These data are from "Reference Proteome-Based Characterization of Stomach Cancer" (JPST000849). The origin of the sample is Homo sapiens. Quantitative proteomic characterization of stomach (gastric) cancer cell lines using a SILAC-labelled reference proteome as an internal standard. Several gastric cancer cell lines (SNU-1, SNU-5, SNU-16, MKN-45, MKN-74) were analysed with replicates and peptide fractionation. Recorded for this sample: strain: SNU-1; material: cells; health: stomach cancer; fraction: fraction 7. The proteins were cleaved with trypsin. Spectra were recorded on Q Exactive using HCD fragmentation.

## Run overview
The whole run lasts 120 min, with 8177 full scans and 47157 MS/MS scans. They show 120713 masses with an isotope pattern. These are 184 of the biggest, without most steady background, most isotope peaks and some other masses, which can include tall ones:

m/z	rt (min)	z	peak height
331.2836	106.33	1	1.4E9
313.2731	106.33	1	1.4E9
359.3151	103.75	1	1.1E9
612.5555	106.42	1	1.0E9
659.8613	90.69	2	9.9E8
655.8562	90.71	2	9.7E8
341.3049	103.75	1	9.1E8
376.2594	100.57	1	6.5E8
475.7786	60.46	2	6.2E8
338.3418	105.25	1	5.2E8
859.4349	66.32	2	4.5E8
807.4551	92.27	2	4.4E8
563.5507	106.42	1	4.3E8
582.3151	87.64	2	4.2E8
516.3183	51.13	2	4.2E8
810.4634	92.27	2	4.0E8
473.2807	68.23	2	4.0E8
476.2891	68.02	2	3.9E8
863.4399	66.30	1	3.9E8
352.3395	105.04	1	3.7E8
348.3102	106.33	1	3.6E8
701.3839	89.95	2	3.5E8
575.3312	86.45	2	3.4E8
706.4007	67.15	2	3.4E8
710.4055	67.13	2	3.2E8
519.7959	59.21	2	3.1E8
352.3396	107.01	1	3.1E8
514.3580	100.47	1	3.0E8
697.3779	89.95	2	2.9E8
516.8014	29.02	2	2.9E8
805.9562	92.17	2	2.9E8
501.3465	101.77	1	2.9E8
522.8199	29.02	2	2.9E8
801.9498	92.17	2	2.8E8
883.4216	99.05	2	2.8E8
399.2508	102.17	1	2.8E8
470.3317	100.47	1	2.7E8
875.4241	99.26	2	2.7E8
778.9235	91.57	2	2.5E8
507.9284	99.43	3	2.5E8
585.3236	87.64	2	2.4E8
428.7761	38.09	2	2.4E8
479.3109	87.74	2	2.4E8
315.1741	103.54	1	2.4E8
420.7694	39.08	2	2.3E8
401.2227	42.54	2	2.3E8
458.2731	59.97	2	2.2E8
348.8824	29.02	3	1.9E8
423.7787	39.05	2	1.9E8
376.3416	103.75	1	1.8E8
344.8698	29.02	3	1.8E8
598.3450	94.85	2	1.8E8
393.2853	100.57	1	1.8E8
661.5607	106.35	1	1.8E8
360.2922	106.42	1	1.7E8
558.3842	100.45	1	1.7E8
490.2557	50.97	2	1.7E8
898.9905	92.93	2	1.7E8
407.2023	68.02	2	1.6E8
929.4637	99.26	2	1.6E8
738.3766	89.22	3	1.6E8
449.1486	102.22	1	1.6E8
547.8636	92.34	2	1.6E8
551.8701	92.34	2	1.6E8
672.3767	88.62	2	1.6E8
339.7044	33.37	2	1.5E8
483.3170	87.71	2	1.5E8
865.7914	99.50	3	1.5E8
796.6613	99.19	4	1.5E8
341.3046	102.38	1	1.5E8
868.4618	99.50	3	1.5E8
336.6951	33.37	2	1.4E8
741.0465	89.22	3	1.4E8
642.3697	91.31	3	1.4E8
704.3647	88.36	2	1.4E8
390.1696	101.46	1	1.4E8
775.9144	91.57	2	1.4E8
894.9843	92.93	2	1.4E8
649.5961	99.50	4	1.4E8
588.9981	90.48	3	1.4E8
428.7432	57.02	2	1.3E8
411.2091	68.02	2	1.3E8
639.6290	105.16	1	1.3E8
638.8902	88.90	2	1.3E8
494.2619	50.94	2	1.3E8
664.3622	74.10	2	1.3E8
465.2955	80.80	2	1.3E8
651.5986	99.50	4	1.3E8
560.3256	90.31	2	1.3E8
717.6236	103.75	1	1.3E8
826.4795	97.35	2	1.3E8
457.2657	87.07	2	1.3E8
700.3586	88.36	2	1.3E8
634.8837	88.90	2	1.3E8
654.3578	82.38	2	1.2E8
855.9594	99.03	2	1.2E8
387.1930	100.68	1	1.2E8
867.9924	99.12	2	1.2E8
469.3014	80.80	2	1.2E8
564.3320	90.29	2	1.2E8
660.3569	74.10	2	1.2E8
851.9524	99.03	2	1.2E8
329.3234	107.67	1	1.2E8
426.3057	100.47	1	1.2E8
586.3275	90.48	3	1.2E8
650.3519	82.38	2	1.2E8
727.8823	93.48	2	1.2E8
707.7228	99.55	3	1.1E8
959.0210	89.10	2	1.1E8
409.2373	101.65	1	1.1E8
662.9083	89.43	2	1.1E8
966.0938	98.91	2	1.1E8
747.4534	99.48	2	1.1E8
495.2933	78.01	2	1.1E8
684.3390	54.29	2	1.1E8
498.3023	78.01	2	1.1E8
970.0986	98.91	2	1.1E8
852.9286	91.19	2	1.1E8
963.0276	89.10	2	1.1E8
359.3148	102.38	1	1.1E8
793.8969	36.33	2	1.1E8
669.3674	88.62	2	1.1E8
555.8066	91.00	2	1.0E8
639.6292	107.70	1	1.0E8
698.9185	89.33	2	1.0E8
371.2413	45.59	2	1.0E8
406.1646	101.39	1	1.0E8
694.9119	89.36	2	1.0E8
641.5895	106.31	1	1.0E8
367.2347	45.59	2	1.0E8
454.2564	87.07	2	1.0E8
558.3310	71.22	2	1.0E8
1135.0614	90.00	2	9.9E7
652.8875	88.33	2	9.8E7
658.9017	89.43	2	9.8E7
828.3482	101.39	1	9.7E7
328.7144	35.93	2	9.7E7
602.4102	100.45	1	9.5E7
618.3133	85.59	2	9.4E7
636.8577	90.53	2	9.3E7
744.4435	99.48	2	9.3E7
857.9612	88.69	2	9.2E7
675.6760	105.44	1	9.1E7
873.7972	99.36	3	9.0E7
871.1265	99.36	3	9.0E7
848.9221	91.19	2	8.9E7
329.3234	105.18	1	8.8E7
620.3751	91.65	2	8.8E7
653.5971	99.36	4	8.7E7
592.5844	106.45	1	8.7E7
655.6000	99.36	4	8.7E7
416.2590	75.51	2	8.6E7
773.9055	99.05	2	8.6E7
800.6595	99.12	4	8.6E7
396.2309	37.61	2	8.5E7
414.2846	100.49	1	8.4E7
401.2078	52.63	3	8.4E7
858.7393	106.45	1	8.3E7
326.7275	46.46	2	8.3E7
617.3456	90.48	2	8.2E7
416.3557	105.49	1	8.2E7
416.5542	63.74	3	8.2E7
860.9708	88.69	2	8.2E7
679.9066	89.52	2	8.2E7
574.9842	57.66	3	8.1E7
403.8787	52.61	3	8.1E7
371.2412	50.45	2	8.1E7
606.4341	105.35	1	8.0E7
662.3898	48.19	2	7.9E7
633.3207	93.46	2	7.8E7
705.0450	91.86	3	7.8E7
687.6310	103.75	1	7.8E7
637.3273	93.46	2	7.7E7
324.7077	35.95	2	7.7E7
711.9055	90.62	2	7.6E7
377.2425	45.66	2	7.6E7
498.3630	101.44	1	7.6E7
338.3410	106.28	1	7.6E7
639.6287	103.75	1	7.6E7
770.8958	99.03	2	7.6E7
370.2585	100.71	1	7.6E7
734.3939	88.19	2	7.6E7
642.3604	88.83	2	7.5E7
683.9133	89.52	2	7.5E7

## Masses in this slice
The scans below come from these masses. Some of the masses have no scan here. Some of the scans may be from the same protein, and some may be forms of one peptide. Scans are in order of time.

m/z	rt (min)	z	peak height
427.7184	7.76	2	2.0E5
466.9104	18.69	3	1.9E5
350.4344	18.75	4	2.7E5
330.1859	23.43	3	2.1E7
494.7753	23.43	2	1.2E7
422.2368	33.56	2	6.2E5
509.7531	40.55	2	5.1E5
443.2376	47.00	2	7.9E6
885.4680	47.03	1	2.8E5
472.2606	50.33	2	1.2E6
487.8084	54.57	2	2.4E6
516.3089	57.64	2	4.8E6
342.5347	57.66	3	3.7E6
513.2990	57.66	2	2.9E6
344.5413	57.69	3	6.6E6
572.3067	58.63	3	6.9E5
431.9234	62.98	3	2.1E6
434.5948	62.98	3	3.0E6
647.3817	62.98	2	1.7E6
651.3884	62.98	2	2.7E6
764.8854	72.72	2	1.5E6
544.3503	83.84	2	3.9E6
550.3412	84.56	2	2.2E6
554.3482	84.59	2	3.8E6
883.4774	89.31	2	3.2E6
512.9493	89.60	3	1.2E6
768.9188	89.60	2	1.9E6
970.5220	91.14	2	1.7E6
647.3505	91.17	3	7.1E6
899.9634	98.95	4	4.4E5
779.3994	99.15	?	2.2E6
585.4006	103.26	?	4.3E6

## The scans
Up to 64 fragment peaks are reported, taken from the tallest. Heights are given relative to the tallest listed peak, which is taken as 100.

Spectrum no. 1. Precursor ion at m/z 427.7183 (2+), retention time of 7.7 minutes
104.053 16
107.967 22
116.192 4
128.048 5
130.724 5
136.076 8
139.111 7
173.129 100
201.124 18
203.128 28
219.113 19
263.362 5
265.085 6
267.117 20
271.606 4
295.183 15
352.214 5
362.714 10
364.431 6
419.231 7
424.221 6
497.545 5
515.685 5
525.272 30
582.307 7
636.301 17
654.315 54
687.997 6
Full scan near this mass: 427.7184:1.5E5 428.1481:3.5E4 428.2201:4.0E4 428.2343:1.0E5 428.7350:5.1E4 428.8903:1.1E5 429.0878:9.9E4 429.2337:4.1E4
Matched peaks: 295.183 (y2+ +NR(+6)), 424.221 (y3+ +E), 525.272 (y4+ +T), 654.315 (y5+ +E), 201.124 (b2+ +SL), 636.301 (y5-H2O+), 173.129 (a2+)
ID: SLETENR(+6) (very high)
From: Keratin, type I cytoskeletal 18 (KRT18, P05783) (or a close relative)

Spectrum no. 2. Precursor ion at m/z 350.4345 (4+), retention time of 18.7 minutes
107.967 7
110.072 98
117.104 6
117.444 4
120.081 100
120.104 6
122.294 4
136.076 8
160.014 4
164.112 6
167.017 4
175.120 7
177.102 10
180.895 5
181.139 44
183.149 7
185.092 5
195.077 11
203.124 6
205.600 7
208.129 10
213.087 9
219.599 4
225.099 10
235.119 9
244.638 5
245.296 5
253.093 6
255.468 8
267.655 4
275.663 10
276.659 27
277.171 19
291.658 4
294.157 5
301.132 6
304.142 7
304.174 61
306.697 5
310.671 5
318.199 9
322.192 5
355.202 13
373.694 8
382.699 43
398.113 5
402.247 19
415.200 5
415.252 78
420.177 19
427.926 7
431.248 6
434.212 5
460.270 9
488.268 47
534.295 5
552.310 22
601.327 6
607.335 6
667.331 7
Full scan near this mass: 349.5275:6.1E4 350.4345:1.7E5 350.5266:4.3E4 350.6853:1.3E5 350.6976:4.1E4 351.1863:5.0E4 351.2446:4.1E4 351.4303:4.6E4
Matched peaks: 181.139 (y1+ +R(+6)), 318.199 (y2+ +H), 415.252 (y3+ +P), 208.129 (y3++), 552.310 (y4+ +H), 276.659 (y4++), 667.331 (y5+ +D), 382.699 (y6++ +P), 255.468 (y6+++), 277.171 (b3+ +GGR(+6)), 431.248 (b5+ +PG), 488.268 (b6+ +G), 244.638 (b6++), 164.112 (y1-NH3+), 373.694 (y6-H2O++), 460.270 (a6+), 185.092 (int. PD-CO), 213.087 (int. PD), 225.099 (int. DH-CO), 235.119 (int. HP), 253.093 (int. DH), 110.072 (H immonium), 120.081 (F immonium)
ID: GGR(+6)PGGFPDHPHR(+6) (very high)
From: Pirin (PIR, O00625)

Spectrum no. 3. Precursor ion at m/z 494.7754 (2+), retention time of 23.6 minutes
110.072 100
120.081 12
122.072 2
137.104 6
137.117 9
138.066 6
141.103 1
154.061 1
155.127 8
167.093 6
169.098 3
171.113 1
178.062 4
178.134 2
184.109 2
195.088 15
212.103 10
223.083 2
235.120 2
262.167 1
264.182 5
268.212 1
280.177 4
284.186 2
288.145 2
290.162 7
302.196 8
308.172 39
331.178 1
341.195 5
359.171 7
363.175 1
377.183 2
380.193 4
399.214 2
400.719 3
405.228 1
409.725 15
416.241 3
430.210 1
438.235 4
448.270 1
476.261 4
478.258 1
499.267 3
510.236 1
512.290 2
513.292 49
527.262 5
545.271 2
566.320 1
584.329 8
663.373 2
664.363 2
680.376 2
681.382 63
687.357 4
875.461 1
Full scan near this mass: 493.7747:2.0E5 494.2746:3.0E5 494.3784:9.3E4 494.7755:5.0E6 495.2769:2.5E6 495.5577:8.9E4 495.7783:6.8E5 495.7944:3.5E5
Matched peaks: 155.127 (y1+ +K(+8)), 302.196 (y2+ +F), 416.241 (y3+ +N), 513.292 (y4+ +P), 584.329 (y5+ +A), 681.382 (y6+ +P), 341.195 (y6++), 409.725 (y7++ +H), 875.461 (y8+ +G), 438.235 (y8++), 171.113 (b2+ +IG), 308.172 (b3+ +H), 405.228 (b4+ +P), 476.261 (b5+ +A), 687.357 (b7+ +PN), 137.117 (y1-H2O+), 284.186 (y2-H2O+), 399.214 (y3-NH3+), 290.162 (b3-H2O+), 280.177 (a3+), 448.270 (a5+), 141.103 (int. PA-CO), 167.093 (int. GH-CO), 169.098 (int. PA), 184.109 (int. PN-CO), 195.088 (int. GH), 212.103 (int. PN), 235.120 (int. HP), 359.171 (int. PNF), 363.175 (int. GHPA), 380.193 (int. PAPN), 430.210 (int. APNF), 527.262 (int. PAPNF), 110.072 (H immonium), 120.081 (F immonium)
ID: IGHPAPNFK(+8) (very high)
From: Peroxiredoxin-1 (PRDX1, Q06830)

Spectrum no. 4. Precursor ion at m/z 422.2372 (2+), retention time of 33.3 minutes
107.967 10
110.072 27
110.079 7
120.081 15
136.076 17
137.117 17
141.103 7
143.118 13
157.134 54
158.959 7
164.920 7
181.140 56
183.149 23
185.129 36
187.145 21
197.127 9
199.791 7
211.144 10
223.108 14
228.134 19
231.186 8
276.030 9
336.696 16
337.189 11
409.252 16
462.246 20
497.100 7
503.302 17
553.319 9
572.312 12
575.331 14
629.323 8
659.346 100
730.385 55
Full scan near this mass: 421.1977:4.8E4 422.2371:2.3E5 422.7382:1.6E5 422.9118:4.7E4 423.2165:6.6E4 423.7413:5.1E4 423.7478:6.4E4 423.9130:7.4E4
Matched peaks: 181.140 (y1+ +R(+6)), 409.252 (y3+ +LD), 572.312 (y4+ +Y), 659.346 (y5+ +S), 730.385 (y6+ +A), 185.129 (b2+ +LA), 157.134 (a2+), 136.076 (Y immonium)
ID: LASYLDR(+6) (very high)
From: Keratin, type I cytoskeletal 18 (KRT18, P05783) (or a close relative)

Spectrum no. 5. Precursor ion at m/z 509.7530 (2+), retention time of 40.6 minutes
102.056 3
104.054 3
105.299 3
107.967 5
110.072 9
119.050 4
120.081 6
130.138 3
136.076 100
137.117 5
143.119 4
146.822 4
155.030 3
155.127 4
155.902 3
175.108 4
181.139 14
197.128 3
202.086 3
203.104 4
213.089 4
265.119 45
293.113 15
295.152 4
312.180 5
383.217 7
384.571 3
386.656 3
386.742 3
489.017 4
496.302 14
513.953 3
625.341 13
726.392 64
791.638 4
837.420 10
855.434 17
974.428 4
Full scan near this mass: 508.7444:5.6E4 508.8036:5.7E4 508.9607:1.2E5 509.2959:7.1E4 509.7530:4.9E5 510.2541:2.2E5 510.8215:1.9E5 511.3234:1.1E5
Matched peaks: 181.139 (y1+ +R(+6)), 312.180 (y2+ +M), 383.217 (y3+ +A), 496.302 (y4+ +L), 625.341 (y5+ +E), 726.392 (y6+ +T), 855.434 (y7+ +E), 293.113 (b2+ +YE), 295.152 (y2-NH3+), 837.420 (y7-H2O+), 265.119 (a2+), 102.056 (E immonium), 104.054 (M immonium), 136.076 (Y immonium)
ID: YETELAMR(+6) (very high)
From: Keratin, type I cytoskeletal 18 (KRT18, P05783) (or a close relative)

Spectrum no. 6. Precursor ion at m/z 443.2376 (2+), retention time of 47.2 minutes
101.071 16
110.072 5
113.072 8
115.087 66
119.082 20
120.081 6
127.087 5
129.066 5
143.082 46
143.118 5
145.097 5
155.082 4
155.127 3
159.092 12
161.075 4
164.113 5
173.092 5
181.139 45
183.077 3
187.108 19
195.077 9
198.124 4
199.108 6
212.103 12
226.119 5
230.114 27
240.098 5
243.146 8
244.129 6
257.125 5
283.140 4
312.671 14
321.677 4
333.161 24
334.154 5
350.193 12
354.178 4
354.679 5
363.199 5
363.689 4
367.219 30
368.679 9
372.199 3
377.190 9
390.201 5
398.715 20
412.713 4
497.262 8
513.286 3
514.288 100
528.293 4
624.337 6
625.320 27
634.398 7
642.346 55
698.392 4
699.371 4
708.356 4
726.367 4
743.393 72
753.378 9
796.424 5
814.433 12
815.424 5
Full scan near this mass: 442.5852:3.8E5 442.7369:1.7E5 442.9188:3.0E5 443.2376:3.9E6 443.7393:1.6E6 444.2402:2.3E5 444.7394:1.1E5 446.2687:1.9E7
Matched peaks: 181.139 (y1+ +R(+6)), 367.219 (y2+ +W), 514.288 (y3+ +F), 642.346 (y4+ +Q), 321.677 (y4++), 743.393 (y5+ +T), 372.199 (y5++), 814.433 (y6+ +A), 143.082 (b2+ +AA), 244.129 (b3+ +T), 164.113 (y1-NH3+), 350.193 (y2-NH3+), 497.262 (y3-NH3+), 624.337 (y4-H2O+), 625.320 (y4-NH3+), 726.367 (y5-NH3+), 363.199 (y5-H2O++), 363.689 (y5-NH3++), 796.424 (y6-H2O+), 398.715 (y6-H2O++), 226.119 (b3-H2O+), 354.178 (b4-H2O+), 115.087 (a2+), 145.097 (int. AT-CO), 155.082 (int. AT-H2O), 173.092 (int. AT), 212.103 (int. TQ-H2O), 230.114 (int. TQ), 334.154 (int. FW), 101.071 (Q immonium), 120.081 (F immonium), 159.092 (W immonium)
ID: AATQFWR(+6) (very high)
From: Protein disulfide-isomerase A4 (PDIA4, P13667)

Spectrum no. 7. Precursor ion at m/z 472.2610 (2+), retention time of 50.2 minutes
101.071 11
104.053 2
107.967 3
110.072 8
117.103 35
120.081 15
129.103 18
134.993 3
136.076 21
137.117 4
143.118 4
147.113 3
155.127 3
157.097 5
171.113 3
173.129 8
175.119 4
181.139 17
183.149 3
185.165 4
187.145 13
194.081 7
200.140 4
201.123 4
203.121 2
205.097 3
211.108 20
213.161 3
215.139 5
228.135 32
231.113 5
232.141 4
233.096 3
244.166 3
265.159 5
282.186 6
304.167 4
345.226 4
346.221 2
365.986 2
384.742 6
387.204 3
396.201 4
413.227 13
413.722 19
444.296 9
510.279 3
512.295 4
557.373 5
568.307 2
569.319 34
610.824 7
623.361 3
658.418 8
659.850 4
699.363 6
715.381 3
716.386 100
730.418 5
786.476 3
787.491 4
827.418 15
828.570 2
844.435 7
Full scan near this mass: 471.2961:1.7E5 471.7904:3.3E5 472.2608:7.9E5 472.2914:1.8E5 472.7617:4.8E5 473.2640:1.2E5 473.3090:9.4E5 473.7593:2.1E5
Matched peaks: 181.139 (y1+ +R(+6)), 282.186 (y2+ +T), 413.227 (y3+ +M), 512.295 (y4+ +V), 569.319 (y5+ +G), 716.386 (y6+ +F), 228.135 (b2+ +VQ), 265.159 (y2-NH3+), 396.201 (y3-NH3+), 699.363 (y6-NH3+), 827.418 (y7-NH3+), 413.722 (y7-H2O++), 211.108 (b2-NH3+), 200.140 (a2+), 129.103 (int. GV-CO), 157.097 (int. GV), 205.097 (int. FG), 233.096 (int. MT), 304.167 (int. FGV), 101.071 (Q immonium), 104.053 (M immonium), 120.081 (F immonium)
ID: VQFGVMTR(+6) (very high)
From: Hepatocyte growth factor-regulated tyrosine kinase substrate (HGS, O14964)

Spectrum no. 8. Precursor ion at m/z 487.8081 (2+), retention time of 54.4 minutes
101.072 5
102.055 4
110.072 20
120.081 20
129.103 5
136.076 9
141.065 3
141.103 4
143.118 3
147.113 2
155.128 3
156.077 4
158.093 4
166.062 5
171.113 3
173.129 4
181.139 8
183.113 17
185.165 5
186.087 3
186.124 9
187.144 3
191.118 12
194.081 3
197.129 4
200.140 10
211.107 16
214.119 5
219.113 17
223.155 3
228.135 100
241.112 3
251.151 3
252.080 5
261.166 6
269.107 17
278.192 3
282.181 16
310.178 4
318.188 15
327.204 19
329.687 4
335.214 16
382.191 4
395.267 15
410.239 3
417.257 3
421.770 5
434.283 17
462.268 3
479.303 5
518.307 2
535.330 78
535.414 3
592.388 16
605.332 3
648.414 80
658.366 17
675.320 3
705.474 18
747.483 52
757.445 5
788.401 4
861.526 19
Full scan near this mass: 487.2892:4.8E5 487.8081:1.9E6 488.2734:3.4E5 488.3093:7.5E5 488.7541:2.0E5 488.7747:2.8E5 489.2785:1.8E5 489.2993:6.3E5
Matched peaks: 181.139 (y1+ +R(+6)), 278.192 (y2+ +P), 335.214 (y3+ +G), 434.283 (y4+ +V), 535.330 (y5+ +T), 648.414 (y6+ +I), 747.483 (y7+ +V), 861.526 (y8+ +N), 228.135 (b2+ +LN), 327.204 (b3+ +V), 261.166 (y2-NH3+), 318.188 (y3-NH3+), 417.257 (y4-NH3+), 518.307 (y5-NH3+), 211.107 (b2-NH3+), 310.178 (b3-NH3+), 200.140 (a2+), 186.124 (int. NV-CO), 214.119 (int. NV)
ID: LNVITVGPR(+6) (very high)
From: Catalase (CAT, P04040)

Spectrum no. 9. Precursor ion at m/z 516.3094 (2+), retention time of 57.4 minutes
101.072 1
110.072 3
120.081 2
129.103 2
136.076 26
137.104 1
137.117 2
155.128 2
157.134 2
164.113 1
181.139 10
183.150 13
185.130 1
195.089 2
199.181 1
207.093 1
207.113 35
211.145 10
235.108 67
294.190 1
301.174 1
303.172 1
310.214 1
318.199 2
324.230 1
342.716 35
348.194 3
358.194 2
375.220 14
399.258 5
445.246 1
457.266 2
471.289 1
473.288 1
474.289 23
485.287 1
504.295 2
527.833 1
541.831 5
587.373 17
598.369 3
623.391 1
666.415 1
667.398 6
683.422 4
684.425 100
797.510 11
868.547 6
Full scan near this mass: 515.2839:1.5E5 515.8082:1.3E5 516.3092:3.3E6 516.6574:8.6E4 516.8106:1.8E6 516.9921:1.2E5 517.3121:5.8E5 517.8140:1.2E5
Matched peaks: 181.139 (y1+ +R(+6)), 318.199 (y2+ +H), 375.220 (y3+ +G), 474.289 (y4+ +V), 587.373 (y5+ +L), 294.190 (y5++), 684.425 (y6+ +P), 342.716 (y6++), 797.510 (y7+ +L), 399.258 (y7++), 868.547 (y8+ +A), 235.108 (b2+ +YA), 348.194 (b3+ +L), 445.246 (b4+ +P), 164.113 (y1-NH3+), 301.174 (y2-NH3+), 358.194 (y3-NH3+), 457.266 (y4-NH3+), 667.398 (y6-NH3+), 207.113 (a2+), 157.134 (int. AL-CO), 183.150 (int. LP-CO), 185.130 (int. AL), 195.089 (int. GH), 211.145 (int. LP), 310.214 (int. PLV), 324.230 (int. LPL), 504.295 (int. PLVGH), 110.072 (H immonium), 136.076 (Y immonium)
ID: YALPLVGHR(+6) (very high)
From: Protein disulfide-isomerase A4 (PDIA4, P13667)

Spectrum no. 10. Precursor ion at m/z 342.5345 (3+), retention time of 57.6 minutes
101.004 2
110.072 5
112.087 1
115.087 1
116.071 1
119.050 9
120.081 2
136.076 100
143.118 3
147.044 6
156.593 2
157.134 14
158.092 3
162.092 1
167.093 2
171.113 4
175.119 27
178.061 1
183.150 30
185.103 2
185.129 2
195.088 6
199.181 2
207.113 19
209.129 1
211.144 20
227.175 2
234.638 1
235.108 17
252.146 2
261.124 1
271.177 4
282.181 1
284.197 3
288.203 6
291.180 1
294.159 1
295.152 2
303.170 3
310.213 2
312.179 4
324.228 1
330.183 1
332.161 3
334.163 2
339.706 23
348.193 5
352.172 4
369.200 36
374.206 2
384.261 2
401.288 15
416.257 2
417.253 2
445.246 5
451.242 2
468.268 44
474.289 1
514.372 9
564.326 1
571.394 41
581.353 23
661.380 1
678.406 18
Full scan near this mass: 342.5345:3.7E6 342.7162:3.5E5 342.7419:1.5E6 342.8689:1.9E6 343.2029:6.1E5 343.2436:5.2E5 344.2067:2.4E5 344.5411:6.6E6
Relative to scan 9, the neutral mass is about 6.02 Da lighter. Recurring here: scan 9's b2+, b3+ and b4+. Shifted by that mass: that scan's y1+ to 175.119, y2+ to 312.179, y3+ to 369.200, y4+ to 468.268, y5+ to 581.353.
Matched peaks: 175.119 (y1+ +R), 312.179 (y2+ +H), 156.593 (y2++), 369.200 (y3+ +G), 185.103 (y3++), 468.268 (y4+ +V), 234.638 (y4++), 581.353 (y5+ +L), 291.180 (y5++), 678.406 (y6+ +P), 339.706 (y6++), 235.108 (b2+ +YA), 348.193 (b3+ +L), 445.246 (b4+ +P), 158.092 (y1-NH3+), 295.152 (y2-NH3+), 352.172 (y3-NH3+), 451.242 (y4-NH3+), 564.326 (y5-NH3+), 661.380 (y6-NH3+), 330.183 (b3-H2O+), 207.113 (a2+), 417.253 (a4+), 157.134 (int. AL-CO), 167.093 (int. GH-CO), 183.150 (int. LP-CO), 185.129 (int. AL), 195.088 (int. GH), 211.144 (int. LP), 282.181 (int. ALP), 310.213 (int. PLV), 324.228 (int. LPL), 110.072 (H immonium), 112.087 (R-NH3 immonium), 136.076 (Y immonium)
ID: YALPLVGHR (very high)
From: Protein disulfide-isomerase A4 (PDIA4, P13667)

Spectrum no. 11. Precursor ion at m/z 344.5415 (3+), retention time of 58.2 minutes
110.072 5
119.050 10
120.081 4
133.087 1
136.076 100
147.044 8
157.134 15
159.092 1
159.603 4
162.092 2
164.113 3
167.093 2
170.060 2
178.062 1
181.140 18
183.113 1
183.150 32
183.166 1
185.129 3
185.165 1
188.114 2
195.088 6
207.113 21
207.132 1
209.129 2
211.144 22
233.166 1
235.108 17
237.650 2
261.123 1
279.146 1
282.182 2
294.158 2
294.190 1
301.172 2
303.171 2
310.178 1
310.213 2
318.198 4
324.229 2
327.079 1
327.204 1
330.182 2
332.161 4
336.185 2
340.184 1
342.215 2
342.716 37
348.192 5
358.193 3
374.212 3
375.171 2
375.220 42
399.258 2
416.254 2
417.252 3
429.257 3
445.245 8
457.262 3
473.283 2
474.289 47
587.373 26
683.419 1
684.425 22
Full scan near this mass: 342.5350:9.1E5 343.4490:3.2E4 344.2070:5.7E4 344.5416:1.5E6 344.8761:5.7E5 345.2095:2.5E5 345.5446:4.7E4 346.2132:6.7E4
The same neutral mass as scan 9, at another charge. Recurring here: that scan's y2+, y3+, y4+, y5+, y5++, y6+, y6++ and y7++.
Matched peaks: 181.140 (y1+ +R(+6)), 318.198 (y2+ +H), 159.603 (y2++), 375.220 (y3+ +G), 188.114 (y3++), 474.289 (y4+ +V), 237.650 (y4++), 587.373 (y5+ +L), 294.190 (y5++), 684.425 (y6+ +P), 342.716 (y6++), 399.258 (y7++ +L), 235.108 (b2+ +YA), 348.192 (b3+ +L), 445.245 (b4+ +P), 164.113 (y1-NH3+), 301.172 (y2-NH3+), 358.193 (y3-NH3+), 457.262 (y4-NH3+), 330.182 (b3-H2O+), 207.113 (a2+), 417.252 (a4+), 157.134 (int. AL-CO), 167.093 (int. GH-CO), 183.150 (int. LP-CO), 185.129 (int. AL), 195.088 (int. GH), 211.144 (int. LP), 282.182 (int. ALP), 294.158 (int. VGH), 310.213 (int. PLV), 324.229 (int. LPL), 110.072 (H immonium), 136.076 (Y immonium)
ID: YALPLVGHR(+6) (very high)
From: Protein disulfide-isomerase A4 (PDIA4, P13667)

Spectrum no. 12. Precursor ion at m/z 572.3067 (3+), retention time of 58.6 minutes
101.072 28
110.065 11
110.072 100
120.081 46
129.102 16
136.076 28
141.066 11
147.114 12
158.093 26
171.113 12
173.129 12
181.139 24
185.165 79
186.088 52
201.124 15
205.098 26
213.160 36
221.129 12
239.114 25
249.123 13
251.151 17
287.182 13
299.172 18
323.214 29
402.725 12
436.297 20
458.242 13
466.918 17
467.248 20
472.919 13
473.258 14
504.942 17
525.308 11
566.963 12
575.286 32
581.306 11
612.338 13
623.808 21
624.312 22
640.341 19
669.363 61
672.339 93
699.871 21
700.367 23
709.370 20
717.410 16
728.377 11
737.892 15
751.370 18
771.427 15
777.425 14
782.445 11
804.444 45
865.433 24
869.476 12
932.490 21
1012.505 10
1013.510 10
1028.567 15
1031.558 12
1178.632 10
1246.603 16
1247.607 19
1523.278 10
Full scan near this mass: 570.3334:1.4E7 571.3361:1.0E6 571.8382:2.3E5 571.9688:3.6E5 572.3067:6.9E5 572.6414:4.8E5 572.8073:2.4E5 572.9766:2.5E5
Matched peaks: 181.139 (y1+ +R(+6)), 323.214 (y3+ +AA), 436.297 (y4+ +L), 287.182 (y5++ +H), 717.410 (y7+ +GS), 804.444 (y8+ +S), 402.725 (y8++), 932.490 (y9+ +Q), 1031.558 (y10+ +V), 1178.632 (y11+ +F), 640.341 (y12++ +T), 472.919 (y13+++ +H), 186.088 (b2+ +NA), 299.172 (b3+ +I), 458.242 (y9-NH3++), 581.306 (y11-NH3++), 699.871 (y13-H2O++), 700.367 (y13-NH3++), 158.093 (a2+), 101.072 (Q immonium), 110.072 (H immonium), 120.081 (F immonium), 473.258 (y13+++ isotope)
ID: NAIHTFVQSGSHLAAR(+6) (very high)
From: Catalase (CAT, P04040)

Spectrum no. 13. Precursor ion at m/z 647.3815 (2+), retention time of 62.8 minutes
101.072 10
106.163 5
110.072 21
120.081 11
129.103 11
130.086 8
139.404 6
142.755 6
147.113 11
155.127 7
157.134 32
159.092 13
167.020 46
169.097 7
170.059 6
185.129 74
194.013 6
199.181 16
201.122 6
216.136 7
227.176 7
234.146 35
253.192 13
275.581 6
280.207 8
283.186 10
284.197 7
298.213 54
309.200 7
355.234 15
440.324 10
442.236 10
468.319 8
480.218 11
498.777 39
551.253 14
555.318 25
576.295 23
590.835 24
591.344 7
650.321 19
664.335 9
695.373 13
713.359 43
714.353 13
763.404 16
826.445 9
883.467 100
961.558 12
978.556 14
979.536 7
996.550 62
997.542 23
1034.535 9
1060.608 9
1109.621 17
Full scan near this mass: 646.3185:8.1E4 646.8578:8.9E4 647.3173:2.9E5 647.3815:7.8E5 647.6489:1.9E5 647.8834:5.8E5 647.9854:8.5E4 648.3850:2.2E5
Matched peaks: 147.113 (y1+ +K), 234.146 (y2+ +S), 576.295 (y5+ +NEV), 713.359 (y6+ +H), 826.445 (y7+ +I), 883.467 (y8+ +G), 442.236 (y8++), 996.550 (y9+ +L), 498.777 (y9++), 555.318 (y10++ +I), 590.835 (y11++ +A), 185.129 (b2+ +LA), 298.213 (b3+ +I), 468.319 (b5+ +LG), 961.558 (b9+), 1060.608 (b10+ +V), 129.103 (y1-H2O+), 130.086 (y1-NH3+), 216.136 (y2-H2O+), 157.134 (a2+), 440.324 (a5+), 199.181 (int. IL-CO), 227.176 (int. IL), 284.197 (int. ILG), 355.234 (int. AILG), 480.218 (int. HNEV), 110.072 (H immonium)
ID: LAILGIHNEVSK (very high)
From: Alpha-actinin-1 (ACTN1, P12814)

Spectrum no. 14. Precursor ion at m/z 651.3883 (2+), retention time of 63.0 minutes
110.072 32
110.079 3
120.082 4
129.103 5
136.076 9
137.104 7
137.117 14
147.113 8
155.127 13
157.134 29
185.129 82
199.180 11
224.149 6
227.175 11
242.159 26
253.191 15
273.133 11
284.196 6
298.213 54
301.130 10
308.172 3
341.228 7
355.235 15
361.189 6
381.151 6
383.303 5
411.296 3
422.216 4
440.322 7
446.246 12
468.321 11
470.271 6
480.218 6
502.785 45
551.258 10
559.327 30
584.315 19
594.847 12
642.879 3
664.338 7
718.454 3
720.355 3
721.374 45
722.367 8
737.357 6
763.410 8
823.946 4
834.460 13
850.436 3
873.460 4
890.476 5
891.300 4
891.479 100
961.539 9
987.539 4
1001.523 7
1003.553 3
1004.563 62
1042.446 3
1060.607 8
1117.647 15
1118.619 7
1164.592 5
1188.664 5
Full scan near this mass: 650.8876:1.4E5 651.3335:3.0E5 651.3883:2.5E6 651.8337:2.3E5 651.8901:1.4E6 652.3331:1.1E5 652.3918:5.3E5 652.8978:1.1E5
Against scan 13, the neutral mass is about 8.01 Da heavier. Shared peaks include scan 13's b2+, b3+, b5+, b9+ and b10+. Shifted by that mass: that scan's y1+ to 155.127, y2+ to 242.159, y5+ to 584.315, y6+ to 721.374, y7+ to 834.460.
Matched peaks: 155.127 (y1+ +K(+8)), 242.159 (y2+ +S), 341.228 (y3+ +V), 470.271 (y4+ +E), 584.315 (y5+ +N), 721.374 (y6+ +H), 361.189 (y6++), 834.460 (y7+ +I), 891.479 (y8+ +G), 446.246 (y8++), 1004.563 (y9+ +L), 502.785 (y9++), 1117.647 (y10+ +I), 559.327 (y10++), 594.847 (y11++ +A), 185.129 (b2+ +LA), 298.213 (b3+ +I), 411.296 (b4+ +L), 468.321 (b5+ +G), 961.539 (b9+), 1060.607 (b10+ +V), 137.117 (y1-H2O+), 224.149 (y2-H2O+), 873.460 (y8-H2O+), 987.539 (y9-NH3+), 157.134 (a2+), 383.303 (a4+), 440.322 (a5+), 642.879 (precursor-NH3++), 199.180 (int. IL-CO), 227.175 (int. IL), 284.196 (int. ILG), 308.172 (int. GIH), 355.235 (int. AILG), 381.151 (int. HNE), 422.216 (int. GIHN), 480.218 (int. HNEV), 110.072 (H immonium)
ID: LAILGIHNEVSK(+8) (very high)
From: Alpha-actinin-1 (ACTN1, P12814)

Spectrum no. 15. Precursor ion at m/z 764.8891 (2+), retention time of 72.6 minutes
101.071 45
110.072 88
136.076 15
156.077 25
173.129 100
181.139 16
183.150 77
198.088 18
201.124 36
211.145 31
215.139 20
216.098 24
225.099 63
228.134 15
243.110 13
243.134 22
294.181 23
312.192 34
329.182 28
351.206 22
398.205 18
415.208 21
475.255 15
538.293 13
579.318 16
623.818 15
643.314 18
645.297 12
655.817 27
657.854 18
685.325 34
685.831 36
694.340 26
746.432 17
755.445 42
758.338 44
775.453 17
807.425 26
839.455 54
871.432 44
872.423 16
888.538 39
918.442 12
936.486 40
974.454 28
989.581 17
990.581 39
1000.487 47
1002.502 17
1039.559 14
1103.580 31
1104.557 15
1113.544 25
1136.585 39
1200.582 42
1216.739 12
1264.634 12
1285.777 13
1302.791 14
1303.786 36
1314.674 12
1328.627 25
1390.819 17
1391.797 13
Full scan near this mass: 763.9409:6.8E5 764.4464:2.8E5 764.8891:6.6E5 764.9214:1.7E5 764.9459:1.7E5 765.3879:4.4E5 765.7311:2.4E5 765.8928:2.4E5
Matched peaks: 181.139 (y1+ +R(+6)), 415.208 (y3+ +SM(ox)), 643.314 (y5+ +LD), 758.338 (y6+ +D), 871.432 (y7+ +I), 1000.487 (y8+ +E), 1113.544 (y9+ +L), 1200.582 (y10+ +S), 1328.627 (y11+ +Q), 201.124 (b2+ +TV), 329.182 (b3+ +Q), 351.206 (y3-CH4SO+), 579.318 (y5-CH4SO+), 807.425 (y7-CH4SO+), 1136.585 (y10-CH4SO+), 655.817 (y11-H2O++), 398.205 (b4-H2O+), 173.129 (a2+), 101.071 (Q immonium)
ID: TVQSLEIDLDSM(ox)R(+6) (very high)
From: Keratin, type I cytoskeletal 18 (KRT18, P05783) (or a close relative)

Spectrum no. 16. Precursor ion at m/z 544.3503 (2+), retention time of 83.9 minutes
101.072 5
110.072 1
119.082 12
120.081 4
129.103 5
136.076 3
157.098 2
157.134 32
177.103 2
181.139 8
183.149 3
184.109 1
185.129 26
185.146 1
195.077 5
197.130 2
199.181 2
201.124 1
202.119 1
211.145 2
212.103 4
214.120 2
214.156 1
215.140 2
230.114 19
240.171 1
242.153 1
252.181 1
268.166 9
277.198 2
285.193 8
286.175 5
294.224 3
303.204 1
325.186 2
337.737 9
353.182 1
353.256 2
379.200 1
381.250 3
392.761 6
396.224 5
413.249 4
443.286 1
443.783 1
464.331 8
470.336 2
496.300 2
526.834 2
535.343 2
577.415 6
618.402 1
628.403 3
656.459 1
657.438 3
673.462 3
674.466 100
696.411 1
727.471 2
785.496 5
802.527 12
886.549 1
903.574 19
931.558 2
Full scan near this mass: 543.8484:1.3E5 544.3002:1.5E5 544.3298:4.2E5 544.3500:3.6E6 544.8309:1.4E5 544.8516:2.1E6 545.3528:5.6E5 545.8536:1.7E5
Matched peaks: 181.139 (y1+ +R(+6)), 294.224 (y2+ +L), 464.331 (y4+ +GL), 577.415 (y5+ +L), 674.466 (y6+ +P), 337.737 (y6++), 802.527 (y7+ +Q), 903.574 (y8+ +T), 185.129 (b2+ +AL), 286.175 (b3+ +T), 277.198 (y2-NH3+), 657.438 (y6-NH3+), 785.496 (y7-NH3+), 886.549 (y8-NH3+), 443.286 (y8-H2O++), 268.166 (b3-H2O+), 396.224 (b4-H2O+), 157.134 (a2+), 535.343 (precursor-H2O++), 183.149 (int. PL-CO), 197.130 (int. LT-H2O), 202.119 (int. TQ-CO), 211.145 (int. PL), 212.103 (int. TQ-H2O), 215.140 (int. LT), 230.114 (int. TQ), 381.250 (int. PLGL), 101.072 (Q immonium), 443.783 (y8-H2O++ isotope)
ID: ALTQPLGLLR(+6) (very high)
From: Myeloid-associated differentiation marker (MYADM, Q96S97)

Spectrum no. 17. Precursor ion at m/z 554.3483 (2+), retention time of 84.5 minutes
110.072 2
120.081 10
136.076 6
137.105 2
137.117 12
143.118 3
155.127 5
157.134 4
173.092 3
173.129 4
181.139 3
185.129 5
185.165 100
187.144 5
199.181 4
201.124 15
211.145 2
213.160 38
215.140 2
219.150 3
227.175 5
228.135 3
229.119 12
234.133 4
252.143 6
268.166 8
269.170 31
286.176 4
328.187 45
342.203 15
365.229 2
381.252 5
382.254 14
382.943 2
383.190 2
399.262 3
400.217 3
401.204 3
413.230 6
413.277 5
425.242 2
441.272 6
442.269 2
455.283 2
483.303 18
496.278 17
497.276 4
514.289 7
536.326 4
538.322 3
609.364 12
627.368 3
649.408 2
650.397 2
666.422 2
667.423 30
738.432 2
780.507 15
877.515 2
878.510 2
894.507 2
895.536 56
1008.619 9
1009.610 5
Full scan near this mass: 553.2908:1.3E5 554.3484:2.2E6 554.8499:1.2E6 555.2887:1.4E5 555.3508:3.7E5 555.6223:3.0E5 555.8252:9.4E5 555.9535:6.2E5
Matched peaks: 155.127 (y1+ +K(+8)), 269.170 (y2+ +N), 382.254 (y3+ +I), 483.303 (y4+ +T), 667.423 (y6+ +IA), 780.507 (y7+ +I), 895.536 (y8+ +D), 1008.619 (y9+ +L), 213.160 (b2+ +VL), 328.187 (b3+ +D), 441.272 (b4+ +I), 137.117 (y1-H2O+), 252.143 (y2-NH3+), 365.229 (y3-NH3+), 536.326 (y5-H2O+), 649.408 (y6-H2O+), 650.397 (y6-NH3+), 878.510 (y8-NH3+), 185.165 (a2+), 413.277 (a4+), 157.134 (int. IA-CO), 173.092 (int. AT), 185.129 (int. IA), 187.144 (int. TI-CO), 199.181 (int. II-CO), 201.124 (int. LD-CO), 215.140 (int. TI), 227.175 (int. II), 228.135 (int. IN), 229.119 (int. LD), 268.166 (int. IAT-H2O), 286.176 (int. IAT), 342.203 (int. LDI), 399.262 (int. IIAT), 400.217 (int. ATIN)
ID: VLDIIATINK(+8) (very high)
From: Beta-hexosaminidase subunit beta (HEXB, P07686)

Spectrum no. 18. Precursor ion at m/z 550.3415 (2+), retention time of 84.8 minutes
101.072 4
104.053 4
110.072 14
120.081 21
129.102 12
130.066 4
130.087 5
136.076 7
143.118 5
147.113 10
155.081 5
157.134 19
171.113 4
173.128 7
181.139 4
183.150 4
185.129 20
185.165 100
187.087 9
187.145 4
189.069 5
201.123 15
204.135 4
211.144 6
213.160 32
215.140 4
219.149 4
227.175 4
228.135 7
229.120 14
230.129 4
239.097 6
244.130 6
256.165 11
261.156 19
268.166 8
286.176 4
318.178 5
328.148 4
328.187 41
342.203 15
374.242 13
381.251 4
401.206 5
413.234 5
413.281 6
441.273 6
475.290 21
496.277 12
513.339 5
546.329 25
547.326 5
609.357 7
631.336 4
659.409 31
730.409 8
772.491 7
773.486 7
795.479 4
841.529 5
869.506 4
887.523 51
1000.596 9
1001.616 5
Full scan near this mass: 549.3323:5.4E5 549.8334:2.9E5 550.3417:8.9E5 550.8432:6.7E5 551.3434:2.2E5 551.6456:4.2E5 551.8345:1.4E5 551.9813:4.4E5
Against scan 17, the neutral mass is about 8.01 Da lighter. The peaks in common include that scan's b2+, b3+ and b4+. Shifted by that mass: that scan's y1+ to 147.113, y2+ to 261.156, y3+ to 374.242, y4+ to 475.290, y6+ to 659.409.
Matched peaks: 147.113 (y1+ +K), 261.156 (y2+ +N), 374.242 (y3+ +I), 475.290 (y4+ +T), 546.329 (y5+ +A), 659.409 (y6+ +I), 772.491 (y7+ +I), 887.523 (y8+ +D), 1000.596 (y9+ +L), 213.160 (b2+ +VL), 328.187 (b3+ +D), 441.273 (b4+ +I), 129.102 (y1-H2O+), 130.087 (y1-NH3+), 244.130 (y2-NH3+), 869.506 (y8-H2O+), 185.165 (a2+), 157.134 (int. IA-CO), 185.129 (int. IA), 187.145 (int. TI-CO), 201.123 (int. LD-CO), 215.140 (int. TI), 227.175 (int. II), 228.135 (int. IN), 229.120 (int. LD), 268.166 (int. IAT-H2O), 286.176 (int. IAT), 342.203 (int. LDI)
ID: VLDIIATINK (very high)
From: Beta-hexosaminidase subunit beta (HEXB, P07686)

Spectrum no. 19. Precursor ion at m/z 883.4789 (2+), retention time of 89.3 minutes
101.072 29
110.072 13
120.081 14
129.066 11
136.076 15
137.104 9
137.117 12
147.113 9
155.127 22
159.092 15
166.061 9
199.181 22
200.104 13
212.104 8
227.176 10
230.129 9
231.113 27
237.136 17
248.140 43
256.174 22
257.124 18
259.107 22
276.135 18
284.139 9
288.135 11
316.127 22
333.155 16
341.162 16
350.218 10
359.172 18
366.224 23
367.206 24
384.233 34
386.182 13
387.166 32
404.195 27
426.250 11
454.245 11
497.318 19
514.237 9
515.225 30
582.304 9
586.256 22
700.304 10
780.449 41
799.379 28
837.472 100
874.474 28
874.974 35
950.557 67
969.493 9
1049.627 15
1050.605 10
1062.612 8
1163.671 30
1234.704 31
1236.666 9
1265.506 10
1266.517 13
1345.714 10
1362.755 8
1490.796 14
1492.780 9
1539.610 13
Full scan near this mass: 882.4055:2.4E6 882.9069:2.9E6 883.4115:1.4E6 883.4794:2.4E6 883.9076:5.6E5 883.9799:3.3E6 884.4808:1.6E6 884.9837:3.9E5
Matched peaks: 155.127 (y1+ +K(+8)), 256.174 (y2+ +T), 384.233 (y3+ +Q), 497.318 (y4+ +I), 780.449 (y6+ +PW), 837.472 (y7+ +G), 950.557 (y8+ +I), 1049.627 (y9+ +V), 1163.671 (y10+ +N), 1234.704 (y11+ +A), 1362.755 (y12+ +Q), 276.135 (b2+ +QF), 333.155 (b3+ +G), 404.195 (b4+ +A), 137.117 (y1-H2O+), 366.224 (y3-H2O+), 367.206 (y3-NH3+), 1345.714 (y12-NH3+), 259.107 (b2-NH3+), 316.127 (b3-NH3+), 386.182 (b4-H2O+), 387.166 (b4-NH3+), 514.237 (b5-H2O+), 515.225 (b5-NH3+), 586.256 (b6-NH3+), 700.304 (b7-NH3+), 799.379 (b8-NH3+), 969.493 (b10-NH3+), 1492.780 (b14-H2O+), 101.072 (a1+), 248.140 (a2+), 874.474 (precursor-H2O++), 874.974 (precursor-NH3++), 129.066 (int. GA), 200.104 (int. AQ), 257.124 (int. GAQ), 284.139 (int. PW), 341.162 (int. GPW), 454.245 (int. IGPW), 120.081 (F immonium), 159.092 (W immonium)
ID: QFGAQANVIGPWIQTK(+8) (very high)
From: Alpha-actinin-1 (ACTN1, P12814)

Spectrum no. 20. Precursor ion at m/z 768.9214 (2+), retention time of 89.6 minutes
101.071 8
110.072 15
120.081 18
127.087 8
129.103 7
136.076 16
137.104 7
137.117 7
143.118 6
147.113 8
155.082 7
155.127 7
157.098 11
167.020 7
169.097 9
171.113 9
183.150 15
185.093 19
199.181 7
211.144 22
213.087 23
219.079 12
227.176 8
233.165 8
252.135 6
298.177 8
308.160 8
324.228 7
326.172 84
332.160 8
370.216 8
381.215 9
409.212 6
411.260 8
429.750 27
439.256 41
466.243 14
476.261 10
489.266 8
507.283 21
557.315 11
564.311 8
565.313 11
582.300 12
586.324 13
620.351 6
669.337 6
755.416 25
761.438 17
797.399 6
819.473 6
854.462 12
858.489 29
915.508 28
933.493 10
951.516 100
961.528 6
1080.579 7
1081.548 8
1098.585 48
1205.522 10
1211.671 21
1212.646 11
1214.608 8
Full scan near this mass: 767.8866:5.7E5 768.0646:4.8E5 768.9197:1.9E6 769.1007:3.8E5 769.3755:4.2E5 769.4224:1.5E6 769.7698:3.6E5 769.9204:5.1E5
Matched peaks: 155.127 (y1+ +K(+8)), 370.216 (y3+ +SQ), 507.283 (y4+ +H), 854.462 (y7+ +SFI), 951.516 (y8+ +P), 476.261 (y8++), 1098.585 (y9+ +F), 1211.671 (y10+ +L), 213.087 (b2+ +DP), 326.172 (b3+ +I), 439.256 (b4+ +L), 586.324 (b5+ +F), 137.117 (y1-H2O+), 489.266 (y4-H2O+), 1080.579 (y9-H2O+), 1081.548 (y9-NH3+), 308.160 (b3-H2O+), 185.093 (a2+), 298.177 (a3+), 411.260 (a4+), 183.150 (int. PI-CO), 199.181 (int. IL-CO), 211.144 (int. PI), 227.176 (int. IL), 324.228 (int. PIL), 332.160 (int. FPS), 466.243 (int. IHSQ), 582.300 (int. PSFIH), 669.337 (int. PSFIHS), 101.071 (Q immonium), 110.072 (H immonium), 120.081 (F immonium)
ID: DPILFPSFIHSQK(+8) (very high)
From: Catalase (CAT, P04040)

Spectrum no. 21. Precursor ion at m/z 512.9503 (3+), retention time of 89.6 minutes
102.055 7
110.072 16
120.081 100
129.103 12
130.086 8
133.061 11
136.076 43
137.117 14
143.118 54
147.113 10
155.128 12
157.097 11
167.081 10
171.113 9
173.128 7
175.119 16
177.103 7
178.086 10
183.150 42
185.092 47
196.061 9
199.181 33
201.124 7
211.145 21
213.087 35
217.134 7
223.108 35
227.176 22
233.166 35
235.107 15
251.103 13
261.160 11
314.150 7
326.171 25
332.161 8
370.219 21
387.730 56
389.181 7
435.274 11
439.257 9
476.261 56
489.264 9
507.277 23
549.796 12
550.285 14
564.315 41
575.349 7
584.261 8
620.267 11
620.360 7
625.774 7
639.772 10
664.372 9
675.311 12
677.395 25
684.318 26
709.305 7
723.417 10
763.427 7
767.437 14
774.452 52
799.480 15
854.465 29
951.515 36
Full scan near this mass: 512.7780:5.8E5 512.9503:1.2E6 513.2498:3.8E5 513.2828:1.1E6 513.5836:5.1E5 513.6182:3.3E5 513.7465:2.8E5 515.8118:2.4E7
Same neutral mass as scan 20, at another charge and at about the same time. Shared peaks include scan 20's b3+, b4+, y1+, y3+, y4+, y7+, y8+ and y8++.
Matched peaks: 155.128 (y1+ +K(+8)), 370.219 (y3+ +SQ), 507.277 (y4+ +H), 620.360 (y5+ +I), 767.437 (y6+ +F), 854.465 (y7+ +S), 951.515 (y8+ +P), 476.261 (y8++), 549.796 (y9++ +F), 213.087 (b2+ +DP), 326.171 (b3+ +I), 439.257 (b4+ +L), 137.117 (y1-H2O+), 489.264 (y4-H2O+), 185.092 (a2+), 314.150 (int. FPS-H2O), 332.161 (int. FPS), 110.072 (H immonium), 120.081 (F immonium)
ID: DPILFPSFIHSQK(+8) (very high)
From: Catalase (CAT, P04040)

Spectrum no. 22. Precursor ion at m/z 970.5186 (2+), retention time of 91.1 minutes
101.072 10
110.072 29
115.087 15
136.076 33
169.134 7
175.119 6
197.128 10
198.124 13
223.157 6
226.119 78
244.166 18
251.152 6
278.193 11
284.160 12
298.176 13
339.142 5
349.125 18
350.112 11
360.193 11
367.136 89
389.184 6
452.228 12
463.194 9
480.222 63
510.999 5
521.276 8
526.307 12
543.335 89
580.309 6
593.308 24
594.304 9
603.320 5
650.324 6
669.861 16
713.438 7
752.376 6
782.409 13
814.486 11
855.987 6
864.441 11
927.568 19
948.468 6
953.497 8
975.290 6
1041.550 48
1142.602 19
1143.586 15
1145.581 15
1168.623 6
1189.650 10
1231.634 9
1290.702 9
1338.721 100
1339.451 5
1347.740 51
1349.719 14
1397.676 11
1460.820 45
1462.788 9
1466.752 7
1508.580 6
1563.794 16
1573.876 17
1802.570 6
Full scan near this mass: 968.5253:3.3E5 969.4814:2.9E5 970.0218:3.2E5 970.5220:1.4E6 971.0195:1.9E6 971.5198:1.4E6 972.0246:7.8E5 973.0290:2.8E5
Matched peaks: 278.193 (y2+ +PR(+6)), 543.335 (y5+ +PPA), 713.438 (y7+ +GI), 814.486 (y8+ +T), 927.568 (y9+ +L), 1189.650 (y11+ +FD), 1290.702 (y12+ +T), 1347.740 (y13+ +G), 1460.820 (y14+ +L), 1573.876 (y15+ +L), 855.987 (y16++ +H), 367.136 (b3+ +DNH), 480.222 (b4+ +L), 593.308 (b5+ +L), 650.324 (b6+ +G), 526.307 (y5-NH3+), 349.125 (b3-H2O+), 350.112 (b3-NH3+), 463.194 (b4-NH3+), 339.142 (a3+), 452.228 (a4+), 223.157 (int. HL-CO), 251.152 (int. HL), 110.072 (H immonium)
ID: DNHLLGTFDLTGIPPAPR(+6) (very high)
From: Endoplasmic reticulum chaperone BiP (HSPA5, P11021)

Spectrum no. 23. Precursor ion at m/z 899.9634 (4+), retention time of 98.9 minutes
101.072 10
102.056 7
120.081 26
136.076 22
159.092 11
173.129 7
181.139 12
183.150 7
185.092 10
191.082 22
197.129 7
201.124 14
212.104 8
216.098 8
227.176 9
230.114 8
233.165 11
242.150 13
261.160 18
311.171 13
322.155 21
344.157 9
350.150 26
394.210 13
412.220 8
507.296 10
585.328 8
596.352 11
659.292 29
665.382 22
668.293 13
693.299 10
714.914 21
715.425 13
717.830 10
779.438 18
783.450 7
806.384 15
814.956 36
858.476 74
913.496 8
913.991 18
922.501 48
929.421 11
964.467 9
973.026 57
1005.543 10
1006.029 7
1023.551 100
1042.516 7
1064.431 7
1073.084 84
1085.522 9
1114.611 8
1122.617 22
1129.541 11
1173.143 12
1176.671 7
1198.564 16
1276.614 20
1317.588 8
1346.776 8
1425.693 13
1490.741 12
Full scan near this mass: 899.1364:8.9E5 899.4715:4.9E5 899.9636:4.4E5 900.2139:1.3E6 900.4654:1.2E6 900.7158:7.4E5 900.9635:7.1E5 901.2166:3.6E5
Matched peaks: 181.139 (y1+ +R(+6)), 665.382 (y12++), 714.914 (y13++ +V), 779.438 (y14++ +E), 814.956 (y15++ +A), 858.476 (y16++ +S), 922.501 (y17++ +Q), 973.026 (y18++ +T), 1023.551 (y19++ +T), 1073.084 (y20++ +V), 1122.617 (y21++ +V), 1173.143 (y22++ +T), 350.150 (b2+ +YW), 693.299 (b5+ +SQQ), 806.384 (b6+ +I), 913.496 (y17-H2O++), 913.991 (y17-NH3++), 322.155 (a2+), 173.129 (int. TV-CO), 201.124 (int. TV), 212.104 (int. TQ-H2O), 216.098 (int. SQ), 230.114 (int. TQ), 242.150 (int. QI), 344.157 (int. SQQ), 101.072 (Q immonium), 102.056 (E immonium), 136.076 (Y immonium), 159.092 (W immonium)
ID: YWSQQIEESTTVVTTQSAEVGAAETTLTELR(+6)R(+6) (high)
From: Keratin, type I cytoskeletal 18 (KRT18, P05783) (or a close relative)

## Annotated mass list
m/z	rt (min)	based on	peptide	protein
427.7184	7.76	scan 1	SLETENR(+6)	KRT18 (or a close relative)
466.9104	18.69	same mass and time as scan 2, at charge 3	GGR(+6)PGGFPDHPHR(+6)	PIR
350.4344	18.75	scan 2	GGR(+6)PGGFPDHPHR(+6)	PIR
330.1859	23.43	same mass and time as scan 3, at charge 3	IGHPAPNFK(+8)	PRDX1
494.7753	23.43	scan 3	IGHPAPNFK(+8)	PRDX1
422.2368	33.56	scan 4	LASYLDR(+6)	KRT18 (or a close relative)
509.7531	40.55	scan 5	YETELAMR(+6)	KRT18 (or a close relative)
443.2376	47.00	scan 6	AATQFWR(+6)	PDIA4
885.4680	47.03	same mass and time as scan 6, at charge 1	AATQFWR(+6)	PDIA4
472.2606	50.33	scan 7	VQFGVMTR(+6)	HGS
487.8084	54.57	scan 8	LNVITVGPR(+6)	CAT
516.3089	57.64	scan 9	YALPLVGHR(+6)	PDIA4
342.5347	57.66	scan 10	YALPLVGHR	PDIA4
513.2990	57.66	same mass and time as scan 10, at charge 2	YALPLVGHR	PDIA4
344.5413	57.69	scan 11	YALPLVGHR(+6)	PDIA4
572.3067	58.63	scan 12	NAIHTFVQSGSHLAAR(+6)	CAT
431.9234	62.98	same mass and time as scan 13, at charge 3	LAILGIHNEVSK	ACTN1
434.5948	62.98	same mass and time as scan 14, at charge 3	LAILGIHNEVSK(+8)	ACTN1
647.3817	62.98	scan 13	LAILGIHNEVSK	ACTN1
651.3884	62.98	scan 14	LAILGIHNEVSK(+8)	ACTN1
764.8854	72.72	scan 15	TVQSLEIDLDSM(ox)R(+6)	KRT18 (or a close relative)
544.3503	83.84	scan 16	ALTQPLGLLR(+6)	MYADM
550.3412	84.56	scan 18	VLDIIATINK	HEXB
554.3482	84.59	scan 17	VLDIIATINK(+8)	HEXB
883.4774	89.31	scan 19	QFGAQANVIGPWIQTK(+8)	ACTN1
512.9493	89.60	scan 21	DPILFPSFIHSQK(+8)	CAT
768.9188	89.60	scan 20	DPILFPSFIHSQK(+8)	CAT
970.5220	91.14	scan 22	DNHLLGTFDLTGIPPAPR(+6)	HSPA5
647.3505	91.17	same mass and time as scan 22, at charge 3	DNHLLGTFDLTGIPPAPR(+6)	HSPA5
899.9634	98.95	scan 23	YWSQQIEESTTVVTTQSAEVGAAETTLTELR(+6)R(+6)	KRT18 (or a close relative)
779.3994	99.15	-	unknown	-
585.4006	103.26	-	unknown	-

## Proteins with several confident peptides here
- Scans 1, 4, 5, 15 and 23: 5 peptides of Keratin, type I cytoskeletal 18 (KRT18, P05783). These scans cover residues 91-97, 100-106, 168-175 and 270-314 of its 430 residues.
- Scans 6, 9, 10 and 11: 2 peptides of Protein disulfide-isomerase A4 (PDIA4, P13667). These scans cover residues 392-400 and 429-435 of its 645 residues.
- Scans 8, 12, 20 and 21: 3 peptides of Catalase (CAT, P04040). These scans cover residues 39-47, 157-169 and 507-522 of its 527 residues.
- Scans 13, 14 and 19: 2 peptides of Alpha-actinin-1 (ACTN1, P12814). These scans cover residues 566-577 and 634-649 of its 892 residues.